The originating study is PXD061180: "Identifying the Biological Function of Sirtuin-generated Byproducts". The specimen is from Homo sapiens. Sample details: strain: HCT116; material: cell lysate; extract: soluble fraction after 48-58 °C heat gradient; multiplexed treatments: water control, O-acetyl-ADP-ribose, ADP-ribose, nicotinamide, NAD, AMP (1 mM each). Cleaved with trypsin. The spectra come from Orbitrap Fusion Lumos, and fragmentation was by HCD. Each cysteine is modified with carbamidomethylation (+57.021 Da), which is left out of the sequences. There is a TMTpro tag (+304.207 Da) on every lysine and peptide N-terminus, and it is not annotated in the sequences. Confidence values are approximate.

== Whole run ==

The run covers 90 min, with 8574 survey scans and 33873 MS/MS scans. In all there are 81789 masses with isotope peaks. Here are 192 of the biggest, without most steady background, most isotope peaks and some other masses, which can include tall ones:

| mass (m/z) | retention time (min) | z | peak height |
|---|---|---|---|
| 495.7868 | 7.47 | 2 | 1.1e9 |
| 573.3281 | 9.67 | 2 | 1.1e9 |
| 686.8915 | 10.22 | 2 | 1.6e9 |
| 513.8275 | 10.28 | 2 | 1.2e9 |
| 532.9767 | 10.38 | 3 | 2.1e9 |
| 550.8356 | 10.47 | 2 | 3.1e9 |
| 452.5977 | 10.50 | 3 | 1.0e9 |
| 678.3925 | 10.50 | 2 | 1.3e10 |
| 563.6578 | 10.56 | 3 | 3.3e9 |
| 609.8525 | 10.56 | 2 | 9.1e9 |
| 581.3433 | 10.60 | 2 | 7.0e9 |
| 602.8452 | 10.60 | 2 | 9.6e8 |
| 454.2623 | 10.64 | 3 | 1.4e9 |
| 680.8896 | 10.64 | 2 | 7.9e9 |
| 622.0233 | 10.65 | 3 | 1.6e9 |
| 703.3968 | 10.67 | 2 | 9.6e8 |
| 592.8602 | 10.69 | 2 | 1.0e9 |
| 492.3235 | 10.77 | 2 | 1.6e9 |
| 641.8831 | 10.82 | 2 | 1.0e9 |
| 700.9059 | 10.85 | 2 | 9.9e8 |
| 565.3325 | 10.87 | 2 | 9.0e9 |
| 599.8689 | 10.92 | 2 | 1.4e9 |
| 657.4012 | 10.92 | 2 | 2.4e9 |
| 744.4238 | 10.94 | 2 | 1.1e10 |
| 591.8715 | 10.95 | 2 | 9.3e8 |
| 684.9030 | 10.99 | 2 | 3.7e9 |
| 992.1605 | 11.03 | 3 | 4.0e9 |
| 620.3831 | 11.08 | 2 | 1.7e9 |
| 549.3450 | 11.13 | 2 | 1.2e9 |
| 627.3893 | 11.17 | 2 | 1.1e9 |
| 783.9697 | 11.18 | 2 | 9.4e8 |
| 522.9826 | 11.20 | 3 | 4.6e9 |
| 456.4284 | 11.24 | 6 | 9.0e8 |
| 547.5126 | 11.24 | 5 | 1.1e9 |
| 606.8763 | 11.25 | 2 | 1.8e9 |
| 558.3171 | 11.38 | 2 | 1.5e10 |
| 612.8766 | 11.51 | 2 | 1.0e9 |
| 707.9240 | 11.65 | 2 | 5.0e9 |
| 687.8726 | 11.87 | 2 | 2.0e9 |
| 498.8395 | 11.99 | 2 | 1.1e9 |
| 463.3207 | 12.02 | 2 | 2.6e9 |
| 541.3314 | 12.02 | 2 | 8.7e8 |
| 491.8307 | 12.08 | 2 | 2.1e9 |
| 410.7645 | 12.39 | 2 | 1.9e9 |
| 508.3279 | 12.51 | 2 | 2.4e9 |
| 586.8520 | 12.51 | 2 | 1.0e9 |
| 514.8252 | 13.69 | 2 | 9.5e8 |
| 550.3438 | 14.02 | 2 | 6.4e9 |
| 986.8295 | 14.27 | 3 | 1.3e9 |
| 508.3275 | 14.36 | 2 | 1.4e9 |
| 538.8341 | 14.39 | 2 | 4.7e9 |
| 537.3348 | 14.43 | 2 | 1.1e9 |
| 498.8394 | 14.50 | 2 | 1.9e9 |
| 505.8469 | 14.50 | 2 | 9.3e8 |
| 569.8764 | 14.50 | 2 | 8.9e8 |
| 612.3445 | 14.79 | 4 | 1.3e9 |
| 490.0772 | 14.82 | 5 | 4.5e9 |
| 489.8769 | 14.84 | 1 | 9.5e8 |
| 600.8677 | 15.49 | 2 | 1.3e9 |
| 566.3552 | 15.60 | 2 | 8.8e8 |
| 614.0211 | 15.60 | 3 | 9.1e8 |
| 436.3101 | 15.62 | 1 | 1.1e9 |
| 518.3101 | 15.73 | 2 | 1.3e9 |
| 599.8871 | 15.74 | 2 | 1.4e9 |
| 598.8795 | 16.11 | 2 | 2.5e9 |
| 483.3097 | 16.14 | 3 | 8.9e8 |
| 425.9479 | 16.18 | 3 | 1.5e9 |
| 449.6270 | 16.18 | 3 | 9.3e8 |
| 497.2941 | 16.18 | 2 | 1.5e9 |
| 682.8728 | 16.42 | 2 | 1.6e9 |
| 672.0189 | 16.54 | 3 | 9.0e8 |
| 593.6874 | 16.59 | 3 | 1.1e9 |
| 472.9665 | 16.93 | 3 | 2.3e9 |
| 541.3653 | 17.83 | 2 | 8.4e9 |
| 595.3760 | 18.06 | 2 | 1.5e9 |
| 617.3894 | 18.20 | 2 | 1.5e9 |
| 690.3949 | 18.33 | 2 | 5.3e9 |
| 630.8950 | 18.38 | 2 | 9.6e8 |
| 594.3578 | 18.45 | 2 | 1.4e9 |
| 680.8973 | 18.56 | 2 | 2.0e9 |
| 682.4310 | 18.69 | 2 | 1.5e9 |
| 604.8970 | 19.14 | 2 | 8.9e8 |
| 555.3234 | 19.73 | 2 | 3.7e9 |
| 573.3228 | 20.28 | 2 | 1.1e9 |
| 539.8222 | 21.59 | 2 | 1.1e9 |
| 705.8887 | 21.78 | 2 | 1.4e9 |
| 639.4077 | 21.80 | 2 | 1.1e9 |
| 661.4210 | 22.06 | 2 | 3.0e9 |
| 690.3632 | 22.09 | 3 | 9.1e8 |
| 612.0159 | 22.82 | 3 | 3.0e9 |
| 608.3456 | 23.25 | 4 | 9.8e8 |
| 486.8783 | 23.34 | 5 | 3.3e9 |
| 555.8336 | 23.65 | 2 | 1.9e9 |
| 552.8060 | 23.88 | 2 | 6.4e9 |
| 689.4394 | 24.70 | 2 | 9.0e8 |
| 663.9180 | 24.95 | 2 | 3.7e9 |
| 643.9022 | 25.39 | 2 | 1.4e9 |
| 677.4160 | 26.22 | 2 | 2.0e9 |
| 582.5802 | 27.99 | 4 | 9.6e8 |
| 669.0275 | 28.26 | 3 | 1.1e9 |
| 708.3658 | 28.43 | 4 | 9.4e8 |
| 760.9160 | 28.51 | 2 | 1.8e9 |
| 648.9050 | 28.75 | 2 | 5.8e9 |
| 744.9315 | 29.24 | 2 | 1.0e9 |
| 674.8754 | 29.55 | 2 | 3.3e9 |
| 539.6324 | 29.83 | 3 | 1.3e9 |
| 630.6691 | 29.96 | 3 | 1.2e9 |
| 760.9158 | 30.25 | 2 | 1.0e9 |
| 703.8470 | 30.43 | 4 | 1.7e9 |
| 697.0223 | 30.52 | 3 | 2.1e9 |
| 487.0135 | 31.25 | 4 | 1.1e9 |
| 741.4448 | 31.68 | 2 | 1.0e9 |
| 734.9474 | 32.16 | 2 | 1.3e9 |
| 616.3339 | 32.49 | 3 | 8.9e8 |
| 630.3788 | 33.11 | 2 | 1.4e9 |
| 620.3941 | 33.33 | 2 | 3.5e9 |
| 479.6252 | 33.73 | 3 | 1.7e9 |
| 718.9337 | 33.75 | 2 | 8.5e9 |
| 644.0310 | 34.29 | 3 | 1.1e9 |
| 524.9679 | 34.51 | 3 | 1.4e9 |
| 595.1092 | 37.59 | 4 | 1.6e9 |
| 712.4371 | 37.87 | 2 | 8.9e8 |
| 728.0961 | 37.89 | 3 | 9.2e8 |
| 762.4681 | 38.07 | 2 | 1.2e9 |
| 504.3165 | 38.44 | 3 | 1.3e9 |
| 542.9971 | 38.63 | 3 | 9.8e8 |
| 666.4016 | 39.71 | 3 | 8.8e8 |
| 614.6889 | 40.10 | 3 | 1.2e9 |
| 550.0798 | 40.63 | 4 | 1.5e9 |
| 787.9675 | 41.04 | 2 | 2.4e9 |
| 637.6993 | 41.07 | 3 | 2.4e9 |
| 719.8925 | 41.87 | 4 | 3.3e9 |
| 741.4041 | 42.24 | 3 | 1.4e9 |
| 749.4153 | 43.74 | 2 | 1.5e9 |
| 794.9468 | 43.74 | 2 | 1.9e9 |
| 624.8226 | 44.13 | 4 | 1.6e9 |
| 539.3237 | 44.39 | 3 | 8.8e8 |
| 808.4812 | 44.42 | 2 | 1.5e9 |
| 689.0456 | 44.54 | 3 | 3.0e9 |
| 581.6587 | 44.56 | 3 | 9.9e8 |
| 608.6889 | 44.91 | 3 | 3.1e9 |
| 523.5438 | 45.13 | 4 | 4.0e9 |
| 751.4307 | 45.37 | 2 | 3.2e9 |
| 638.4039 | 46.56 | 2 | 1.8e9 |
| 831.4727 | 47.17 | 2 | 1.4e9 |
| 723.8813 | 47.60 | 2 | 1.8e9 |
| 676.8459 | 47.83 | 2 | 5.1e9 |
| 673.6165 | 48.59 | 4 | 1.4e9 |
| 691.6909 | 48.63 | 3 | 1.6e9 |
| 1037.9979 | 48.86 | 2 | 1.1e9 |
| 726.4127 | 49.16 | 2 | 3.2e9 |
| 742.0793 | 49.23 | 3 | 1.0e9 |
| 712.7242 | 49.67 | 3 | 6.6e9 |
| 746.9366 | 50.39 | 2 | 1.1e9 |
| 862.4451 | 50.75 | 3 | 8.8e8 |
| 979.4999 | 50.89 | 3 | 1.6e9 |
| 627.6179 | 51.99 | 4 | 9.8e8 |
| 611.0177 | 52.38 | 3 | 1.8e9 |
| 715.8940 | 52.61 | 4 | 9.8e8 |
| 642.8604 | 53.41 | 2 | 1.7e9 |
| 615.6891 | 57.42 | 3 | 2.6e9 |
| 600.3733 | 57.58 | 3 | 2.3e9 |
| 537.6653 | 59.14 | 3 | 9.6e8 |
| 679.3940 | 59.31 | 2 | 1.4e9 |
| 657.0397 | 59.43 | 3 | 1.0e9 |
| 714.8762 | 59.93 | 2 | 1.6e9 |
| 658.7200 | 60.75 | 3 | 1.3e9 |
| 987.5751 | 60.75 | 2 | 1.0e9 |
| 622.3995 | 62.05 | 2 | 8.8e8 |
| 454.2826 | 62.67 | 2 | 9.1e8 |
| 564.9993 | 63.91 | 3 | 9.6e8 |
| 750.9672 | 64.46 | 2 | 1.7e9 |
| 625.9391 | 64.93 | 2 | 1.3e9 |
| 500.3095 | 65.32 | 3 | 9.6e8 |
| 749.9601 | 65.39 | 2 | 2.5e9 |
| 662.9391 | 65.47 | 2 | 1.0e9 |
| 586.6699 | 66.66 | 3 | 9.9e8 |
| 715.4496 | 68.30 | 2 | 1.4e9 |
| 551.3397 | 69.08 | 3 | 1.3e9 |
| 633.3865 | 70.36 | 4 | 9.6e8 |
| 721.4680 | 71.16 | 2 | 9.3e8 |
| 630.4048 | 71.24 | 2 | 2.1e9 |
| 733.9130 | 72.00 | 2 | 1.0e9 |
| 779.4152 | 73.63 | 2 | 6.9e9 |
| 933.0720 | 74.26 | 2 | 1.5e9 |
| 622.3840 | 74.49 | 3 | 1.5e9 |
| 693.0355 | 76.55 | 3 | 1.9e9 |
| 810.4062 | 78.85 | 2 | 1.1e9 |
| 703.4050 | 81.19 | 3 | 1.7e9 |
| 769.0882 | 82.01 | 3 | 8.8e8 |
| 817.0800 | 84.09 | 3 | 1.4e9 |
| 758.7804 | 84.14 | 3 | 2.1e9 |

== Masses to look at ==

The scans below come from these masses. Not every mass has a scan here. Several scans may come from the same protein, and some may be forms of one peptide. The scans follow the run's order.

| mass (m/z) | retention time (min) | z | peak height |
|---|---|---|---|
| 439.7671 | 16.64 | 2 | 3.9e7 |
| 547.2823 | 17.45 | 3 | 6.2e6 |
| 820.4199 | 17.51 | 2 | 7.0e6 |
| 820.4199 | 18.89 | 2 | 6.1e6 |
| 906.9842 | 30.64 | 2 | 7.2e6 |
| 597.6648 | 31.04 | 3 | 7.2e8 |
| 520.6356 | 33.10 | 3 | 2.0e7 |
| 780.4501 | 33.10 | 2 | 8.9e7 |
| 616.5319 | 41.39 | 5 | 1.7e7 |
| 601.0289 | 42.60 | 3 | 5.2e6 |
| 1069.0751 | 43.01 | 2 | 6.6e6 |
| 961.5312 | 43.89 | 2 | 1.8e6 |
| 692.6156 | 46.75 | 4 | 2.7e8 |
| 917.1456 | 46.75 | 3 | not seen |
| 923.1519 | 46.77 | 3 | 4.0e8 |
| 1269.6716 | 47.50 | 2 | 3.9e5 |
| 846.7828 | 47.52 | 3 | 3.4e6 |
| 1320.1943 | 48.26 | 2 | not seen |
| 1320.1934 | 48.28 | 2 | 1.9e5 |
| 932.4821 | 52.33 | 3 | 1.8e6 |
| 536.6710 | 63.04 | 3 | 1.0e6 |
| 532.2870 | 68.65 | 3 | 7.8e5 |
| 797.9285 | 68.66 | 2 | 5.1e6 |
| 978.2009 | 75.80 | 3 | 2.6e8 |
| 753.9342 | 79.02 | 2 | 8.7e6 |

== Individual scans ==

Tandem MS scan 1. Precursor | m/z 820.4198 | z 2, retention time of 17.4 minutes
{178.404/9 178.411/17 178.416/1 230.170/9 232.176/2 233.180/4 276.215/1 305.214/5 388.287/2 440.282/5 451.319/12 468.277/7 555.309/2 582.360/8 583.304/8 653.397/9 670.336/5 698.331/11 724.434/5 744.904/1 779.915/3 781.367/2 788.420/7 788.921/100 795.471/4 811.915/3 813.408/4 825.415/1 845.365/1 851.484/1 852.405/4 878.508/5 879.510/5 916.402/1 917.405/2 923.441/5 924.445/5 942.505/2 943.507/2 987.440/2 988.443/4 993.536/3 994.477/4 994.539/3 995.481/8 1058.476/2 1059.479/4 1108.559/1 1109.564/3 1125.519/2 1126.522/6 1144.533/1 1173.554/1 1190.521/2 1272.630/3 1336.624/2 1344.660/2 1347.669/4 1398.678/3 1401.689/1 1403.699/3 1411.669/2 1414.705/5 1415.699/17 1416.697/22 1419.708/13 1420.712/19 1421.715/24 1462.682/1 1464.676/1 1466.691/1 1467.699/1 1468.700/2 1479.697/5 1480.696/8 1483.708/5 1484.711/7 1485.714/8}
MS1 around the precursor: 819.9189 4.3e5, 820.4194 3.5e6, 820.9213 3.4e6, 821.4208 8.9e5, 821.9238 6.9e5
Match: YDDM(ox)AAAMK
Est. probability: 99%
Source protein: 14-3-3 protein beta/alpha (YWHAB, P31946) (or a close relative)
Fragment assignments: whole tag = 305.21; a1 = 440.28; y1 = 451.32; b1 = 468.28; a2 = 555.31; y2 = 582.36; b2 = 583.30; y3 = 653.40; a3 = 670.34; b3 = 698.33; y4 = 724.43; b4-CH4SO = 781.37; prec-CH4SO²⁺ = 788.42; y5 = 795.47; b4 = 845.37; b5-CH4SO = 852.41; y6-CH4SO = 878.51; y6-CH4SO iso1 = 879.51; b5 = 916.40; b6-CH4SO = 923.44; b6-CH4SO iso1 = 924.45; y6 = 942.51; y6 iso1 = 943.51; b6 = 987.44; y7-CH4SO = 993.54; b7-CH4SO = 994.48; y7-CH4SO iso1 = 994.54; b7 = 1058.48; y8-CH4SO = 1108.56; b8-CH4SO = 1125.52

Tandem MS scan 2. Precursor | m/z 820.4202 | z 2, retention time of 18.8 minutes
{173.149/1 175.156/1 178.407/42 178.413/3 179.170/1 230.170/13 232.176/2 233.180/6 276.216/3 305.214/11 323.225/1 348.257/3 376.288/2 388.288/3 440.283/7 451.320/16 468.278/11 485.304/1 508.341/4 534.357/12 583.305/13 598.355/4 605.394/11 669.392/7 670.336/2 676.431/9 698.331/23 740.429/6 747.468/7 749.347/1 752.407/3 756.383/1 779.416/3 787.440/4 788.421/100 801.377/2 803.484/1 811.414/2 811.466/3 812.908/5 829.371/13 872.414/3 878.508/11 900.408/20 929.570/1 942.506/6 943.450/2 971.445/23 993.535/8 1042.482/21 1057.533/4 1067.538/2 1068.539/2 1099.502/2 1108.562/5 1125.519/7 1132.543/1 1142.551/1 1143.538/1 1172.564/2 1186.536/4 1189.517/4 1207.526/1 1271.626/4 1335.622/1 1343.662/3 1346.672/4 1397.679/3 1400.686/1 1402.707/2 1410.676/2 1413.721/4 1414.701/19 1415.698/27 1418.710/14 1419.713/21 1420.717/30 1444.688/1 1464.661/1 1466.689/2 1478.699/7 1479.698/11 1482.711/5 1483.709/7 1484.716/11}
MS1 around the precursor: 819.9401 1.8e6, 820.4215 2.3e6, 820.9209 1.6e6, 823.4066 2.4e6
The same precursor as scan 1. A modification may sit on another residue here, which would move the fragments between the two sites. The peaks in common include scan 1's b1, b2, b3, y1 and y6.
Match: YDDMAAAM(ox)K
Est. probability: 99%
Source protein: 14-3-3 protein beta/alpha (YWHAB, P31946) (or a close relative)
Fragment assignments: whole tag = 305.21; a1 = 440.28; y1 = 451.32; b1 = 468.28; y2-CH4SO = 534.36; b2 = 583.31; y2 = 598.36; y3-CH4SO = 605.39; y3 = 669.39; a3 = 670.34; y4-CH4SO = 676.43; b3 = 698.33; y4 = 740.43; y5-CH4SO = 747.47; prec-CH4SO²⁺ = 788.42; a4 = 801.38; prec-H2O²⁺ = 811.41; y5 = 811.47; b4 = 829.37; a5 = 872.41; y6-CH4SO = 878.51; b5 = 900.41; y6 = 942.51; a6 = 943.45; b6 = 971.45; y7-CH4SO = 993.54; b7 = 1042.48; y7 = 1057.53; y8-CH4SO = 1108.56; b8-CH4SO = 1125.52; y8 = 1172.56; b8 = 1189.52

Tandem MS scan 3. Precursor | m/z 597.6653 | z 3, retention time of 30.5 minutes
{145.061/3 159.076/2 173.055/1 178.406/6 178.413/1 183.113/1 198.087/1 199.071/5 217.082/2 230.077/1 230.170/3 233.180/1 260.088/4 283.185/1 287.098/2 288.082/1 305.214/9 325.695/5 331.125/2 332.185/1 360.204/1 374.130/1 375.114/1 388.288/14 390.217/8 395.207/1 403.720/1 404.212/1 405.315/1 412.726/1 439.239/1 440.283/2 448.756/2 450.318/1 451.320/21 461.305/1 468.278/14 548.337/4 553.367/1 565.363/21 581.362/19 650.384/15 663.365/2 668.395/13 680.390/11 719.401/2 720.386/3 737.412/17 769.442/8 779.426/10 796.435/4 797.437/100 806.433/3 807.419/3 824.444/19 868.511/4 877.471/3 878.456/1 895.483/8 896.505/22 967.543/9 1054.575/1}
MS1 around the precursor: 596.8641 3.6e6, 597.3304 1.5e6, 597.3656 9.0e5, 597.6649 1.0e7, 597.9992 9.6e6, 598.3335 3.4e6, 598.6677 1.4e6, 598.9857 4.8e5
Match: YLSEVASGDNK
Est. probability: 99%
Source protein: 14-3-3 protein beta/alpha (YWHAB, P31946)
Fragment assignments: int. SG = 145.06; int. AS = 159.08; int. GD = 173.06; int. SE-H2O = 199.07; int. SE = 217.08; int. DN = 230.08; int. SGD = 260.09; y2²⁺ = 283.19; int. GDN = 287.10; whole tag = 305.21; int. ASGD = 331.13; y3-NH3²⁺ = 332.19; y4-H2O²⁺ = 360.20; int. SGDN = 374.13; y5-H2O²⁺ = 403.72; y5-NH3²⁺ = 404.21; y5²⁺ = 412.73; y6-H2O²⁺ = 439.24; a1 = 440.28; y1 = 451.32; b1 = 468.28; y2-NH3 = 548.34; a2 = 553.37; y2 = 565.36; b2 = 581.36; b3-H2O = 650.38; y3-NH3 = 663.37; b3 = 668.40; y3 = 680.39; y4-H2O = 719.40; y4-NH3 = 720.39; y4 = 737.41; a4 = 769.44; b4-H2O = 779.43; b4 = 797.44; y5-H2O = 806.43; y5-NH3 = 807.42; y5 = 824.44; a5 = 868.51; y6-H2O = 877.47; y6-NH3 = 878.46; y6 = 895.48; b5 = 896.51; b6 = 967.54; b7 = 1054.58

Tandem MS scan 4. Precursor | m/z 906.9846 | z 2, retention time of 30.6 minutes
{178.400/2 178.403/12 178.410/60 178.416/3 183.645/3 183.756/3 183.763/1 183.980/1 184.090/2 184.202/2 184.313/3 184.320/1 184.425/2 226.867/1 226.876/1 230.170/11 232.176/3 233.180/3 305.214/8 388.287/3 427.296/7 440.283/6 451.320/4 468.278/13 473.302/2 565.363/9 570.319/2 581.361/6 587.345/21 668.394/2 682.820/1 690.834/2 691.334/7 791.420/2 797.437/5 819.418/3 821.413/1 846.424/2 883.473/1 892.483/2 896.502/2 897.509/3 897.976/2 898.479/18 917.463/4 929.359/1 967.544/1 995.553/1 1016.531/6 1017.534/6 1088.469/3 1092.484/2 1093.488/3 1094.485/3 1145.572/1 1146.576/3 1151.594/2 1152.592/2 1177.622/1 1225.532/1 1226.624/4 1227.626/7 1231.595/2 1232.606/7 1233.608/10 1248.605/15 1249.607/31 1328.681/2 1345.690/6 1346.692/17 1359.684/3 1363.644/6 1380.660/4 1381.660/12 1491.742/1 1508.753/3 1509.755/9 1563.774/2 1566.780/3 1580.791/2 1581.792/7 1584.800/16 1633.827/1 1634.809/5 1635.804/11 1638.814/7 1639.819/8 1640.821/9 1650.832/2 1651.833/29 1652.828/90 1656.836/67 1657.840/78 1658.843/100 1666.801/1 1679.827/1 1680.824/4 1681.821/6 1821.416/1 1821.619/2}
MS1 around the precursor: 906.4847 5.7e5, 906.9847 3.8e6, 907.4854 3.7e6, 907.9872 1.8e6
Match: YLSEVASGDNK with a sodium ion in place of a proton (+21.982 Da); the site is not settled
Est. probability: 40%
Source protein: 14-3-3 protein beta/alpha (YWHAB, P31946), if the peptide is right
Fragment assignments: whole tag = 305.21; a1 = 440.28; y1 = 451.32; b1 = 468.28; y2 = 565.36; b2 = 581.36; b3 = 668.39; b4 = 797.44; y5 = 846.42; b5 = 896.50; prec-H2O²⁺ = 897.98; y6 = 917.46; b6 = 967.54; y7 = 1016.53; y7 iso1 = 1017.53; y8 = 1145.57; y9 = 1232.61; y9 iso1 = 1233.61; b9 = 1248.61; y10 = 1345.69

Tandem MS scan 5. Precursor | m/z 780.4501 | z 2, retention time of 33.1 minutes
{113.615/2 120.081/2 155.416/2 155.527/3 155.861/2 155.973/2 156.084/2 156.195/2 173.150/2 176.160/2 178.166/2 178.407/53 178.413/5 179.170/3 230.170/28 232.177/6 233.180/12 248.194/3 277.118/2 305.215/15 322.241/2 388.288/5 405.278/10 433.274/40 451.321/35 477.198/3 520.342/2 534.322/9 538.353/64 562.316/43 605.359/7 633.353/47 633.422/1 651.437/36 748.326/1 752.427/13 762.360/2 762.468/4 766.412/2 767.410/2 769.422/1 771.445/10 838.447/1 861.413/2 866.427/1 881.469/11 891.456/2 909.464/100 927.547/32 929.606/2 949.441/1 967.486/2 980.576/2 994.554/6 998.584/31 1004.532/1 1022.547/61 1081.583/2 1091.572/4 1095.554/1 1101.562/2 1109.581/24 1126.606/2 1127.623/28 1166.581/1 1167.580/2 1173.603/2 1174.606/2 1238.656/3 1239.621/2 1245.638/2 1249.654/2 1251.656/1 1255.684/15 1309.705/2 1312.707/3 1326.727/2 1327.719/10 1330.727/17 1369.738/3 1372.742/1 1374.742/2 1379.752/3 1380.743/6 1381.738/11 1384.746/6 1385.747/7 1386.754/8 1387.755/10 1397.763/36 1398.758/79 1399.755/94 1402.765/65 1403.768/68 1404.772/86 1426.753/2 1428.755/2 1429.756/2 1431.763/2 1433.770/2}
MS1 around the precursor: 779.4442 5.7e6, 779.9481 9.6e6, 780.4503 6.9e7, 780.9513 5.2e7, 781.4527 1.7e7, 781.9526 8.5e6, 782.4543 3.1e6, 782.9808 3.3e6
Match: QEAFEISK
Est. probability: 99%
Source protein: 14-3-3 protein beta/alpha (YWHAB, P31946) (or a close relative)
Fragment assignments: Imm-F = 120.08; int. FE = 277.12; whole tag = 305.22; a1 = 405.28; b1 = 433.27; y1 = 451.32; int. EAFE = 477.20; y2-H2O = 520.34; a2 = 534.32; y2 = 538.35; b2 = 562.32; a3 = 605.36; b3 = 633.35; y3-H2O = 633.42; y3 = 651.44; y4-H2O = 762.47; prec-H2O²⁺ = 771.45; a5 = 881.47; b5-H2O = 891.46; b5 = 909.46; y5 = 927.55; y6-H2O = 980.58; a6 = 994.55; y6 = 998.58; b6-H2O = 1004.53; b6 = 1022.55; a7 = 1081.58; b7-H2O = 1091.57; b7 = 1109.58; y7 = 1127.62

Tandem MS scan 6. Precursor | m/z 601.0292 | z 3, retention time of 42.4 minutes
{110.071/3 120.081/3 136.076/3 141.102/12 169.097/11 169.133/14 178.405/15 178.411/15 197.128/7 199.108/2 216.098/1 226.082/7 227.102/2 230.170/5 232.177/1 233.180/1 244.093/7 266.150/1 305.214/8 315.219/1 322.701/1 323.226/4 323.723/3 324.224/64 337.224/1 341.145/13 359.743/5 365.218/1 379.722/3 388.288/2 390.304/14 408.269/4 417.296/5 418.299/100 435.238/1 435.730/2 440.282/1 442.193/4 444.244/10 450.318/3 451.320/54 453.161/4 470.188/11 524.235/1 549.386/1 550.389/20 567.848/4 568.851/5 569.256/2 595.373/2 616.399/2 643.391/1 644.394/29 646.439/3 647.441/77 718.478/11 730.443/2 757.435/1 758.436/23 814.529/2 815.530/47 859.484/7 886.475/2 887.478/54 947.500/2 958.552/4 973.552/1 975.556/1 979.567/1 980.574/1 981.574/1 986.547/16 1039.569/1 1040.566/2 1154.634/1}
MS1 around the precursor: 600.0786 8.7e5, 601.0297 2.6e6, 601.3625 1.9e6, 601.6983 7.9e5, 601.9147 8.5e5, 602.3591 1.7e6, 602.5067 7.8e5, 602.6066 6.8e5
Match: IPENEVPAPVK
Est. probability: 99%
Source protein: Intersectin-1 (ITSN1, Q15811)
Fragment assignments: int. PA-CO = 141.10; int. PA = 169.10; int. VP-CO = 169.13; int. VP = 197.13; int. PE-CO = 199.11; int. EN-CO = 216.10; int. EN-H2O = 226.08; int. PE = 227.10; int. EN = 244.09; int. PAP = 266.15; whole tag = 305.21; y3²⁺ = 324.22; int. PEN = 341.15; y4²⁺ = 359.74; int. VPAP = 365.22; a1 = 390.30; y5²⁺ = 408.27; b1 = 418.30; y1 = 451.32; int. PENE = 470.19; y2 = 550.39; int. PENEV = 569.26; a3 = 616.40; b3 = 644.39; y3 = 647.44; y4 = 718.48; a4 = 730.44; b4 = 758.44; y5 = 815.53; a5 = 859.48; b5 = 887.48; a6 = 958.55; b6 = 986.55; b8 = 1154.63

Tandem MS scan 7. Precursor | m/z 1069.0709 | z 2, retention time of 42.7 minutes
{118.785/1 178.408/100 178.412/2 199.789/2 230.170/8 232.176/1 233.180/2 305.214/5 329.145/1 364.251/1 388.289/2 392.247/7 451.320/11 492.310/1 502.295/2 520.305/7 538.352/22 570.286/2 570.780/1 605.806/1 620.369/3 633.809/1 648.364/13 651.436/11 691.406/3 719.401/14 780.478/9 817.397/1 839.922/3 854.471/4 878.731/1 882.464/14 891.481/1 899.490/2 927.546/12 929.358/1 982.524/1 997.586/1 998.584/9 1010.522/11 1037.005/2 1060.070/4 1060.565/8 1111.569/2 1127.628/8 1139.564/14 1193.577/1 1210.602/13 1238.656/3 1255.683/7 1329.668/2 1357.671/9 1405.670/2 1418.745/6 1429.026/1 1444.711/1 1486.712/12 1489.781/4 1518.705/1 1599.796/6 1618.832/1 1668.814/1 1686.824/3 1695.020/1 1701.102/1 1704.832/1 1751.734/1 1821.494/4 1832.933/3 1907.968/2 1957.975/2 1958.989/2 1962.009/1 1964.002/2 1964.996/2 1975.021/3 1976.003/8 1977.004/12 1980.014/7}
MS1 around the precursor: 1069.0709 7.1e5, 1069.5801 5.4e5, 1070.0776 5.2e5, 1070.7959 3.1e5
Compared with scan 5, the neutral mass is about 577.24 Da heavier. Recurring here: scan 5's y1, y2, y3, y5, y6 and y7. Moved by the same mass: scan 5's b1 to 1010.52 (b6 here), b2 to 1139.56 (b7 here), b3 to 1210.60 (b8 here), b5 to 1486.71 (b10 here), b6 to 1599.80 (b11 here).
Match: SQQAYQEAFEISK
Est. probability: 99%
Source protein: 14-3-3 protein beta/alpha (YWHAB, P31946) (or a close relative)
Fragment assignments: whole tag = 305.21; int. QEA = 329.15; a1 = 364.25; b1 = 392.25; y1 = 451.32; a2 = 492.31; b2-H2O = 502.30; b2 = 520.31; y2 = 538.35; a3 = 620.37; b3 = 648.36; y3 = 651.44; a4 = 691.41; b4 = 719.40; y4 = 780.48; a5 = 854.47; b5 = 882.46; y5 = 927.55; a6 = 982.52; y6 = 998.58; b6 = 1010.52; prec-H2O²⁺ = 1060.07; prec-NH3²⁺ = 1060.57; a7 = 1111.57; y7 = 1127.63; b7 = 1139.56; b8-NH3 = 1193.58; b8 = 1210.60; y8-NH3 = 1238.66; y8 = 1255.68; a9 = 1329.67; b9 = 1357.67; y9 = 1418.75; b10 = 1486.71; y10 = 1489.78; b11 = 1599.80; b12-H2O = 1668.81; b12 = 1686.82

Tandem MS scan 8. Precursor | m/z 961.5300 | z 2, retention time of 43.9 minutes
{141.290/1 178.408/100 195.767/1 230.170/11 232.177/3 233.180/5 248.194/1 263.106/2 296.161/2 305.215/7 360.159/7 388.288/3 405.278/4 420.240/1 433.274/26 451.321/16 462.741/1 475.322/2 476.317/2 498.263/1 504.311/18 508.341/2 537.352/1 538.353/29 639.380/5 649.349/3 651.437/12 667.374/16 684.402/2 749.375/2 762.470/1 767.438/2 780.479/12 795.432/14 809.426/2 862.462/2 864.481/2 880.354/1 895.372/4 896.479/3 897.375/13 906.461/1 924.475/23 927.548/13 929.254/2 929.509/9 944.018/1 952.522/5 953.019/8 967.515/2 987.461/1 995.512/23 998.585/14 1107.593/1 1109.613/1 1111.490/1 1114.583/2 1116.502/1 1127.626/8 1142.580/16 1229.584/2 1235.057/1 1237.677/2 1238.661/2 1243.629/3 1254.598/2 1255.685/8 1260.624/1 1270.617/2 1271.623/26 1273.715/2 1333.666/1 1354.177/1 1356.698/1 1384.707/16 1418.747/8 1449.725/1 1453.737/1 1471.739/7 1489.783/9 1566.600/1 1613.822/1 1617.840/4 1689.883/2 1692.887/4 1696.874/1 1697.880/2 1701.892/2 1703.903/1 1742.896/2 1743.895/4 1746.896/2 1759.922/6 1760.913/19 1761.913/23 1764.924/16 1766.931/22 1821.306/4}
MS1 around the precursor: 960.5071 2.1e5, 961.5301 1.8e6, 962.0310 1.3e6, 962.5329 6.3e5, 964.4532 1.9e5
Against scan 7, the neutral mass is about 215.08 Da lighter. Shared peaks include that scan's y3, y4, y5, y6, y7, y8, y9 and y10. Moved by the same mass: that scan's b3 to 433.27 (b1 here), b4 to 504.31 (b2 here), b5 to 667.37 (b3 here), b6 to 795.43 (b4 here), b7 to 924.48 (b5 here).
Match: QAYQEAFEISK
Est. probability: 99%
Source protein: 14-3-3 protein beta/alpha (YWHAB, P31946) (or a close relative)
Fragment assignments: whole tag = 305.22; a1 = 405.28; b1 = 433.27; y1 = 451.32; a2 = 476.32; b2 = 504.31; y2 = 538.35; a3 = 639.38; y3 = 651.44; b3 = 667.37; y4-H2O = 762.47; a4 = 767.44; y4 = 780.48; b4 = 795.43; a5 = 896.48; b5-H2O = 906.46; b5 = 924.48; y5 = 927.55; prec-H2O²⁺ = 952.52; prec-NH3²⁺ = 953.02; a6 = 967.52; b6 = 995.51; y6 = 998.59; y7-H2O = 1109.61; a7 = 1114.58; y7 = 1127.63; b7 = 1142.58; y8-H2O = 1237.68; y8-NH3 = 1238.66; a8 = 1243.63; b8-NH3 = 1254.60; y8 = 1255.69; b8 = 1271.62; b9 = 1384.71; y9 = 1418.75; b10-H2O = 1453.74; b10 = 1471.74; y10 = 1489.78

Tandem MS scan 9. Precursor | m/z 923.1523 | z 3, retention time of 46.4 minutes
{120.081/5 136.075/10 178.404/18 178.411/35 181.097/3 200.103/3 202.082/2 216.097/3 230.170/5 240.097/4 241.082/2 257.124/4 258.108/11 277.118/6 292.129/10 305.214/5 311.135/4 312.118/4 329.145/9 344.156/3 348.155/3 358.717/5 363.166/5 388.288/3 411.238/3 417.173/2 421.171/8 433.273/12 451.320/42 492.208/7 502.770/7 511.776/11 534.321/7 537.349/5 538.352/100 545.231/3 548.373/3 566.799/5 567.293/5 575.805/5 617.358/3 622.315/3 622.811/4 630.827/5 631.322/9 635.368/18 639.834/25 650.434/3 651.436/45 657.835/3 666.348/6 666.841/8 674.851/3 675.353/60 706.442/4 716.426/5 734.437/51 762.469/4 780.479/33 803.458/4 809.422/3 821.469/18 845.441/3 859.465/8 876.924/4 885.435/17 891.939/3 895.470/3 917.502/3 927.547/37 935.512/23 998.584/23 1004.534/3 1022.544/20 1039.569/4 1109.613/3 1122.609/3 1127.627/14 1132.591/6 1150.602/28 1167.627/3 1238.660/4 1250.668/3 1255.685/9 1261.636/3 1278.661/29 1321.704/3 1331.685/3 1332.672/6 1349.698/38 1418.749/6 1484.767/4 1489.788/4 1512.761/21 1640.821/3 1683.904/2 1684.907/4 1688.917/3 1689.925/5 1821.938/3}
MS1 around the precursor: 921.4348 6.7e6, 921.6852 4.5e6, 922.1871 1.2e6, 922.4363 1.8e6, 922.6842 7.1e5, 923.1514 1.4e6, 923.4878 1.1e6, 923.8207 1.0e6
Relative to scan 7, the neutral mass is about 630.31 Da heavier. Recurring here: that scan's y3, y4, y5, y6, y7, y8, y9 and y10. Moved by the same mass: that scan's b1 to 1022.54 (b7 here), b2 to 1150.60 (b8 here), b3 to 1278.66 (b9 here), b4 to 1349.70 (b10 here), b5 to 1512.76 (b11 here).
Match: QTTVSNSQQAYQEAFEISK
Est. probability: 99%
Source protein: 14-3-3 protein beta/alpha (YWHAB, P31946)
Fragment assignments: Imm-F = 120.08; Imm-Y = 136.08; int. QA = 200.10; int. SN = 202.08; int. SQ = 216.10; int. QE-H2O = 240.10; int. QQ = 257.12; int. QE = 258.11; int. FE = 277.12; int. YQ = 292.13; whole tag = 305.21; int. QEA-H2O = 311.14; int. QEA = 329.15; int. SQQ = 344.16; int. EAF = 348.16; int. QAY = 363.17; int. SNSQ = 417.17; int. YQE = 421.17; b1 = 433.27; y1 = 451.32; int. AYQE = 492.21; b2 = 534.32; y2 = 538.35; b3-H2O = 617.36; b3 = 635.37; y3 = 651.44; a4 = 706.44; b4-H2O = 716.43; b4 = 734.44; y4-H2O = 762.47; y4 = 780.48; b5-H2O = 803.46; y11²⁺ = 809.42; b5 = 821.47; b6-H2O = 917.50; y5 = 927.55; b6 = 935.51; y6 = 998.58; b7-H2O = 1004.53; b7 = 1022.54; y7-H2O = 1109.61; a8 = 1122.61; y7 = 1127.63; b8-H2O = 1132.59; b8 = 1150.60; y8-NH3 = 1238.66; a9 = 1250.67; y8 = 1255.69; b9-NH3 = 1261.64; b9 = 1278.66; a10 = 1321.70; b10-H2O = 1331.69; b10-NH3 = 1332.67; b10 = 1349.70; y9 = 1418.75; a11 = 1484.77; y10 = 1489.79; b11 = 1512.76; b12 = 1640.82

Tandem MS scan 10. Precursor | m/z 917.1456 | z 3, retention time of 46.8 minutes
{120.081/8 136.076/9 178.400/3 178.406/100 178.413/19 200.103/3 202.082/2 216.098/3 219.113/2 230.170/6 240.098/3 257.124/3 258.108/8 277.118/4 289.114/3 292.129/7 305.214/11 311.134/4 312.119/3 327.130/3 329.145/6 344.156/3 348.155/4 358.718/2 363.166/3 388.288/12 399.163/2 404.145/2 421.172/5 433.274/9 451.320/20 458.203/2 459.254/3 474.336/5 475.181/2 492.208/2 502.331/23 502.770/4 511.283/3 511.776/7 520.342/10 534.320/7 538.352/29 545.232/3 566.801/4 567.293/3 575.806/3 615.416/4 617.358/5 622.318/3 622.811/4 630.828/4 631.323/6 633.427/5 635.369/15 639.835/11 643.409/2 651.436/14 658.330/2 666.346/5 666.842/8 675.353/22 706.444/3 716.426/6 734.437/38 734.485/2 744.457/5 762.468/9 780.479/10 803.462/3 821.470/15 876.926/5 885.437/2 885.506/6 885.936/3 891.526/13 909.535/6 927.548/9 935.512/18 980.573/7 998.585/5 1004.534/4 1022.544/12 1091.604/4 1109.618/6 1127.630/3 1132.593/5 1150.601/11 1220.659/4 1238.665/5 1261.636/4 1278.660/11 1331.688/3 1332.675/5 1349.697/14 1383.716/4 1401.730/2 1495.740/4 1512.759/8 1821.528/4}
Match: not identified

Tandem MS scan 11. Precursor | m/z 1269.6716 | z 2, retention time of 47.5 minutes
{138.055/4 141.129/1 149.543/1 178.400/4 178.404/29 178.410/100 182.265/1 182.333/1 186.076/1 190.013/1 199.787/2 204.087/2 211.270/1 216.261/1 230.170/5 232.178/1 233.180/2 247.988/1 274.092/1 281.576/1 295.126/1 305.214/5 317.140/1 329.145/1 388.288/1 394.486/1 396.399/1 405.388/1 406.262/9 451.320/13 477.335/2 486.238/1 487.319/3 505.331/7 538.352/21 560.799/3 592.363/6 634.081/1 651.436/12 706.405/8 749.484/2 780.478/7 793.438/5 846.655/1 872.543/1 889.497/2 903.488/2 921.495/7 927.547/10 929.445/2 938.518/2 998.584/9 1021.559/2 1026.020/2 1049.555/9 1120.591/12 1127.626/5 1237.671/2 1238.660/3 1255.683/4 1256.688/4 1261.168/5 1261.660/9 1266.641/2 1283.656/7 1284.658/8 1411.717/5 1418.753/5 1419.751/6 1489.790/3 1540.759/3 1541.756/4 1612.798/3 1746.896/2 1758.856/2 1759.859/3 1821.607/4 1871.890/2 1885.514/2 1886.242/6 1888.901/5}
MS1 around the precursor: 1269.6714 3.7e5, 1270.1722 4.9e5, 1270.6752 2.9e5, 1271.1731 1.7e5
Against scan 9, this peptide measures about 229.11 Da lighter. Shared peaks include that scan's y3, y4, y5, y6, y7, y8, y9 and y10. Moved by the same mass: that scan's b3 to 406.26 (b1 here), b4 to 505.33 (b2 here), b5 to 592.36 (b3 here), b6 to 706.41 (b4 here), b7 to 793.44 (b5 here).
Match: TVSNSQQAYQEAFEISK
Est. probability: 99%
Source protein: 14-3-3 protein beta/alpha (YWHAB, P31946)
Fragment assignments: whole tag = 305.21; int. QEA = 329.15; b1 = 406.26; y1 = 451.32; a2 = 477.34; b2-H2O = 487.32; b2 = 505.33; y2 = 538.35; b3 = 592.36; y3 = 651.44; b4 = 706.41; y4 = 780.48; b5 = 793.44; b6-H2O = 903.49; b6 = 921.50; y5 = 927.55; y6 = 998.58; a7 = 1021.56; b7 = 1049.56; b8 = 1120.59; y7 = 1127.63; y8-H2O = 1237.67; y8-NH3 = 1238.66; y8 = 1255.68; y8 iso1 = 1256.69; prec-NH3²⁺ = 1261.17; prec-NH3²⁺ iso1 = 1261.66; b9 = 1283.66; b9 iso1 = 1284.66; b10 = 1411.72; y9 = 1418.75; y9 iso1 = 1419.75; y10 = 1489.79; b11 = 1540.76; b11 iso1 = 1541.76; b13 = 1758.86; b13 iso1 = 1759.86

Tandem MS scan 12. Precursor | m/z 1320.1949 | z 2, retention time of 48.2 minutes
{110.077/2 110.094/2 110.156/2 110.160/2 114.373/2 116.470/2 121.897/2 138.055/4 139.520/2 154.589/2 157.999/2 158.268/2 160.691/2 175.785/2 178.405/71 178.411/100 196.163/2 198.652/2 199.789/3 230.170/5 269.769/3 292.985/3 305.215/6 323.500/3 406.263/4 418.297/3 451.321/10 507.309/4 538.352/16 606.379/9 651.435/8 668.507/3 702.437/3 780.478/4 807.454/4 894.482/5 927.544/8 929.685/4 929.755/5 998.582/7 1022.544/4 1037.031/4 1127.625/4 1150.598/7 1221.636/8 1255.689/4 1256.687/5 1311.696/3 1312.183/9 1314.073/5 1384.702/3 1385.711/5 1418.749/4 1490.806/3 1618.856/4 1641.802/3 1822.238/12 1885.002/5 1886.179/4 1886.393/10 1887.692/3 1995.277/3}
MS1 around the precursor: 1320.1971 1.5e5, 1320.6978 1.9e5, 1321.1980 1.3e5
Against scan 11, this peptide measures about 101.05 Da heavier. The peaks in common include scan 11's y2, y3, y4, y5, y6, y7, y8 and y9. Moved by the same mass: that scan's b2 to 606.38 (b3 here), b4 to 807.45 (b5 here), b5 to 894.48 (b6 here), b6 to 1022.54 (b7 here), b7 to 1150.60 (b8 here).
Match: TTVSNSQQAYQEAFEISK
Est. probability: 99%
Source protein: 14-3-3 protein beta/alpha (YWHAB, P31946)
Fragment assignments: whole tag = 305.22; b1 = 406.26; y1 = 451.32; b2 = 507.31; y2 = 538.35; b3 = 606.38; y3 = 651.44; y4 = 780.48; b5 = 807.45; b6 = 894.48; y5 = 927.54; y6 = 998.58; b7 = 1022.54; y7 = 1127.63; b8 = 1150.60; b9 = 1221.64; y8 = 1255.69; y8 iso1 = 1256.69; b10 = 1384.70; b10 iso1 = 1385.71; y9 = 1418.75; b12 = 1641.80

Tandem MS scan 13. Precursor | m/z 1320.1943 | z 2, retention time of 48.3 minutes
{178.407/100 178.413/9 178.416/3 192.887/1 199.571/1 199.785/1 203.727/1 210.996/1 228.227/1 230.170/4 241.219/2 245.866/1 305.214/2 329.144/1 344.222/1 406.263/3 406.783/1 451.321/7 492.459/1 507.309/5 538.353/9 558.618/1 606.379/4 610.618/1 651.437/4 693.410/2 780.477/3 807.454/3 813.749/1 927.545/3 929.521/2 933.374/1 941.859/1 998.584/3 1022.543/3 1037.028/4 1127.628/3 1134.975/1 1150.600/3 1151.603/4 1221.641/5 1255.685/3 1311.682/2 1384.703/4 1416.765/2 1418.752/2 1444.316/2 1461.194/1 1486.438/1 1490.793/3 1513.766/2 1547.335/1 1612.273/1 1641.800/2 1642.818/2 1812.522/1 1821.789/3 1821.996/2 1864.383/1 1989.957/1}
Same precursor as scan 12 and at about the same time. Shared peaks include scan 12's y2, y3, y4, y5, y6, y7, y8 and y9.
Match: TTVSNSQQAYQEAFEISK
Est. probability: 99%
Source protein: 14-3-3 protein beta/alpha (YWHAB, P31946)
Fragment assignments: whole tag = 305.21; int. QEA = 329.14; b1 = 406.26; y1 = 451.32; b2 = 507.31; y2 = 538.35; b3 = 606.38; y3 = 651.44; b4 = 693.41; y4 = 780.48; b5 = 807.45; y5 = 927.55; y6 = 998.58; b7 = 1022.54; y7 = 1127.63; b8 = 1150.60; b8 iso1 = 1151.60; b9 = 1221.64; y8 = 1255.69; prec-NH3²⁺ = 1311.68; b10 = 1384.70; y9 = 1418.75; b12 = 1641.80; b12 iso1 = 1642.82

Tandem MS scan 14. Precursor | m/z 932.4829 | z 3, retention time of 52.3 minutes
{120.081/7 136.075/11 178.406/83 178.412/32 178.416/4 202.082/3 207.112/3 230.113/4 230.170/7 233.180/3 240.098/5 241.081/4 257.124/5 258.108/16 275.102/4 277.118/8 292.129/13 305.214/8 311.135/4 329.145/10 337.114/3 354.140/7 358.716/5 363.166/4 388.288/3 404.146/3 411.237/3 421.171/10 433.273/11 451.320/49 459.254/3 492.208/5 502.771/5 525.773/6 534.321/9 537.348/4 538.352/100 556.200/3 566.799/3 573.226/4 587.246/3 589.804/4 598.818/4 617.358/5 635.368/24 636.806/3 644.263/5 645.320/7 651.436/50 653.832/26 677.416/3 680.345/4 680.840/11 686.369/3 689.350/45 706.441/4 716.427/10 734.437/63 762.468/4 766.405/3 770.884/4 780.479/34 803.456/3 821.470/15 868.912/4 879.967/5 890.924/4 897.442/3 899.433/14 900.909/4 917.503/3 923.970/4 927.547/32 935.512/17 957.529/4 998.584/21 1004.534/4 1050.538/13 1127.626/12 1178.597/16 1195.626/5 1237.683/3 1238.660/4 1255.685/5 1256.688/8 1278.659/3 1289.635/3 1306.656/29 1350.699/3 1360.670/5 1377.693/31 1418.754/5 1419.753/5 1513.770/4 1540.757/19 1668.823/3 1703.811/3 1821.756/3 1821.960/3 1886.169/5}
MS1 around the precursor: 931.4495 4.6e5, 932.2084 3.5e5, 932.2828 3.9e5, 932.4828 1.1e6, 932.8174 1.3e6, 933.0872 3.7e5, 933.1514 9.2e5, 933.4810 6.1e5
Relative to scan 9, this peptide measures about 27.99 Da heavier. Recurring here: that scan's y2, y3, y4, y5, y6, y7, y8 and y9. Shifted by that mass: scan 9's b7 to 1050.54, b8 to 1178.60, b9 to 1306.66, b10 to 1377.69, b11 to 1540.76.
Match: QTTVSNS(fo)QQAYQEAFEISK
Est. probability: 90%
Source protein: 14-3-3 protein beta/alpha (YWHAB, P31946)
Fragment assignments: Imm-F = 120.08; Imm-Y = 136.08; int. SN = 202.08; int. QE-CO = 230.11; int. QE-H2O = 240.10; int. QQ = 257.12; int. QE = 258.11; int. FE = 277.12; int. YQ = 292.13; whole tag = 305.21; int. QEA-H2O = 311.14; int. QEA = 329.15; int. QAY = 363.17; int. YQE = 421.17; b1 = 433.27; y1 = 451.32; int. AYQE = 492.21; b2 = 534.32; y2 = 538.35; b3-H2O = 617.36; b3 = 635.37; y3 = 651.44; a4 = 706.44; b4-H2O = 716.43; b4 = 734.44; y4-H2O = 762.47; y4 = 780.48; b5-H2O = 803.46; b5 = 821.47; b6-H2O = 917.50; y5 = 927.55; b6 = 935.51; y6 = 998.58; b7 = 1050.54; y7 = 1127.63; b8 = 1178.60; y8-H2O = 1237.68; y8-NH3 = 1238.66; y8 = 1255.69; a9 = 1278.66; b9-NH3 = 1289.64; b9 = 1306.66; b10-NH3 = 1360.67; b10 = 1377.69; y9 = 1418.75; y9 iso1 = 1419.75; b11 = 1540.76; b12 = 1668.82

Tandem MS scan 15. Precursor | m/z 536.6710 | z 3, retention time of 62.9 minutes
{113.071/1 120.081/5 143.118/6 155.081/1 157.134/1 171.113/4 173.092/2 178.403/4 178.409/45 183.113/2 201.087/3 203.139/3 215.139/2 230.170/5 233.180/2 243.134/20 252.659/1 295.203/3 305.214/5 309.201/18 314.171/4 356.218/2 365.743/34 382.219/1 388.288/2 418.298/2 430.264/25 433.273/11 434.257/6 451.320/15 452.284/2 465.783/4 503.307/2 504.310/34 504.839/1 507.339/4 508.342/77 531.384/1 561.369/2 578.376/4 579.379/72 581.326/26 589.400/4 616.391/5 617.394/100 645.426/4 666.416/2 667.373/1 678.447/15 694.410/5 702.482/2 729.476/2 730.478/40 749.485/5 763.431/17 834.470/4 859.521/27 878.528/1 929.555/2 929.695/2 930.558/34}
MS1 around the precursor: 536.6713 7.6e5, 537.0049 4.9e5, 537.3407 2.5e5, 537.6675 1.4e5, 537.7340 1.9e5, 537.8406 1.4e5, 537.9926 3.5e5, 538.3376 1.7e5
Match: QALLEAVAGK
Est. probability: 99%
Source protein: Trafficking protein particle complex subunit 12 (TRAPPC12, Q8WVT3)
Fragment assignments: int. AV-CO = 143.12; int. AV = 171.11; int. EA-CO = 173.09; int. EA = 201.09; int. LE-CO = 215.14; int. LE = 243.13; whole tag = 305.21; int. LEA = 314.17; int. LLE = 356.22; b1 = 433.27; y1 = 451.32; b2 = 504.31; y2 = 508.34; y3-H2O = 561.37; y3 = 579.38; a3 = 589.40; b3 = 617.39; y4 = 678.45; a4 = 702.48; b4 = 730.48; y5 = 749.49; b5 = 859.52; y6 = 878.53; b6 = 930.56

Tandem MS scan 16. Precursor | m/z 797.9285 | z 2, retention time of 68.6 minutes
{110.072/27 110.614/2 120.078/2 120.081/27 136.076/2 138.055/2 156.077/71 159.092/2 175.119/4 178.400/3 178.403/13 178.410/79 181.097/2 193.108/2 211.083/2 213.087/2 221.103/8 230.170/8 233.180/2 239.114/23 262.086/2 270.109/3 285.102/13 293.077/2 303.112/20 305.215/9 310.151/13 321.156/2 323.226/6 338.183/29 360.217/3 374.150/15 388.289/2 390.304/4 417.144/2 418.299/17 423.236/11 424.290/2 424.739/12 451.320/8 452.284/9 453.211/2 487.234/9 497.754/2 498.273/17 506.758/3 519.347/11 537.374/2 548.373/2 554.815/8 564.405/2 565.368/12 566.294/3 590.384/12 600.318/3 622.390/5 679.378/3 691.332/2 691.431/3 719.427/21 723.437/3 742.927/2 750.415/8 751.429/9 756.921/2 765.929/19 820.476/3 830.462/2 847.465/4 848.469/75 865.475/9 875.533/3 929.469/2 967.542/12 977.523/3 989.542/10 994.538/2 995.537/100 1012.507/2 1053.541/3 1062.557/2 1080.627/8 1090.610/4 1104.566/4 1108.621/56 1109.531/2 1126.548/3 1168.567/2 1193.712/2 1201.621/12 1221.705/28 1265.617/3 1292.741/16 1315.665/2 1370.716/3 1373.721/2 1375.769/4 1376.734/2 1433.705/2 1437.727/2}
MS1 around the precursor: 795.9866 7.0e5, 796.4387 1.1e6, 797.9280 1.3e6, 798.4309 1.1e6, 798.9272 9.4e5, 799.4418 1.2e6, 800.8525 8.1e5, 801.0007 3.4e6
Match: LTAEEFILAM(ox)H
Est. probability: 99%
Source protein: Intersectin-1 (ITSN1, Q15811)
Fragment assignments: Imm-H = 110.07; Imm-F = 120.08; y1 = 156.08; y2-CH4SO = 239.11; y2-H2O = 285.10; y2 = 303.11; whole tag = 305.22; y3-CH4SO = 310.15; y3 = 374.15; a1 = 390.30; b1 = 418.30; y4-CH4SO = 423.24; y4 = 487.23; b2 = 519.35; b3 = 590.38; y5 = 600.32; a4 = 691.43; b4 = 719.43; prec-CH4SO²⁺ = 765.93; a5 = 820.48; b5-H2O = 830.46; b5 = 848.47; a6 = 967.54; b6-H2O = 977.52; b6 = 995.54; y9-CH4SO = 1012.51; a7 = 1080.63; b7-H2O = 1090.61; b7 = 1108.62; a8 = 1193.71; b8 = 1221.71; b9 = 1292.74

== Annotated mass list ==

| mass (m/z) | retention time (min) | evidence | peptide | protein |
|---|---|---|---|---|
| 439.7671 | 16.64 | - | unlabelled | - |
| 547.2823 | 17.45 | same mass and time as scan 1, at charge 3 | YDDM(ox)AAAMK | YWHAB (or a close relative) |
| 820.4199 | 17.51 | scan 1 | YDDM(ox)AAAMK | YWHAB (or a close relative) |
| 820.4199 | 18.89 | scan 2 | YDDMAAAM(ox)K | YWHAB (or a close relative) |
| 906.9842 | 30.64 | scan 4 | YLSEVASGDNK and a sodium ion in place of a proton (+21.982 Da), position not fixed by the fragments (only a guess) | YWHAB, if the peptide is right |
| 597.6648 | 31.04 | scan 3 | YLSEVASGDNK | YWHAB |
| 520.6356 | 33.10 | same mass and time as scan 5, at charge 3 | QEAFEISK | YWHAB (or a close relative) |
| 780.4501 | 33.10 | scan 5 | QEAFEISK | YWHAB (or a close relative) |
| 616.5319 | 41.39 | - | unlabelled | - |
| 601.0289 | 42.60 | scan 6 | IPENEVPAPVK | ITSN1 |
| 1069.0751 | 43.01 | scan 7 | SQQAYQEAFEISK | YWHAB (or a close relative) |
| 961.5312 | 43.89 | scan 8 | QAYQEAFEISK | YWHAB (or a close relative) |
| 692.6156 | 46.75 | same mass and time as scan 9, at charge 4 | QTTVSNSQQAYQEAFEISK | YWHAB |
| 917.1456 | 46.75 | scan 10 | unlabelled | - |
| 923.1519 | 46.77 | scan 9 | QTTVSNSQQAYQEAFEISK | YWHAB |
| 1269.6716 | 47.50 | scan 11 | TVSNSQQAYQEAFEISK | YWHAB |
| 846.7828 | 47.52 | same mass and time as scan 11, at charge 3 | TVSNSQQAYQEAFEISK | YWHAB |
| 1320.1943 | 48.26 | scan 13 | TTVSNSQQAYQEAFEISK | YWHAB |
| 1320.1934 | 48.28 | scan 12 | TTVSNSQQAYQEAFEISK | YWHAB |
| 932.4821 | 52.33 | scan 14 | QTTVSNS(fo)QQAYQEAFEISK | YWHAB |
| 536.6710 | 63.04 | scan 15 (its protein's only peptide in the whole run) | QALLEAVAGK | TRAPPC12 (rests on one peptide) |
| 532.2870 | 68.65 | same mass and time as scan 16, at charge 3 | LTAEEFILAM(ox)H | ITSN1 |
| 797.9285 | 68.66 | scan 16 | LTAEEFILAM(ox)H | ITSN1 |
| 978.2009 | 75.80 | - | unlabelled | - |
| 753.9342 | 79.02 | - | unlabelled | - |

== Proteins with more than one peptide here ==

- Scans 1, 2, 3, 5, 7, 8, 9, 11, 12, 13 and 14: 8 peptides of 14-3-3 protein beta/alpha (YWHAB, P31946). These scans cover residues 21-29 and 130-159 of its 246 residues. 4 of the peptides could also come from a close relative. Scan 4 may belong here too.
- Scans 6 and 16: 2 peptides of Intersectin-1 (ITSN1, Q15811). These scans cover residues 274-284 and 804-814 of its 1721 residues.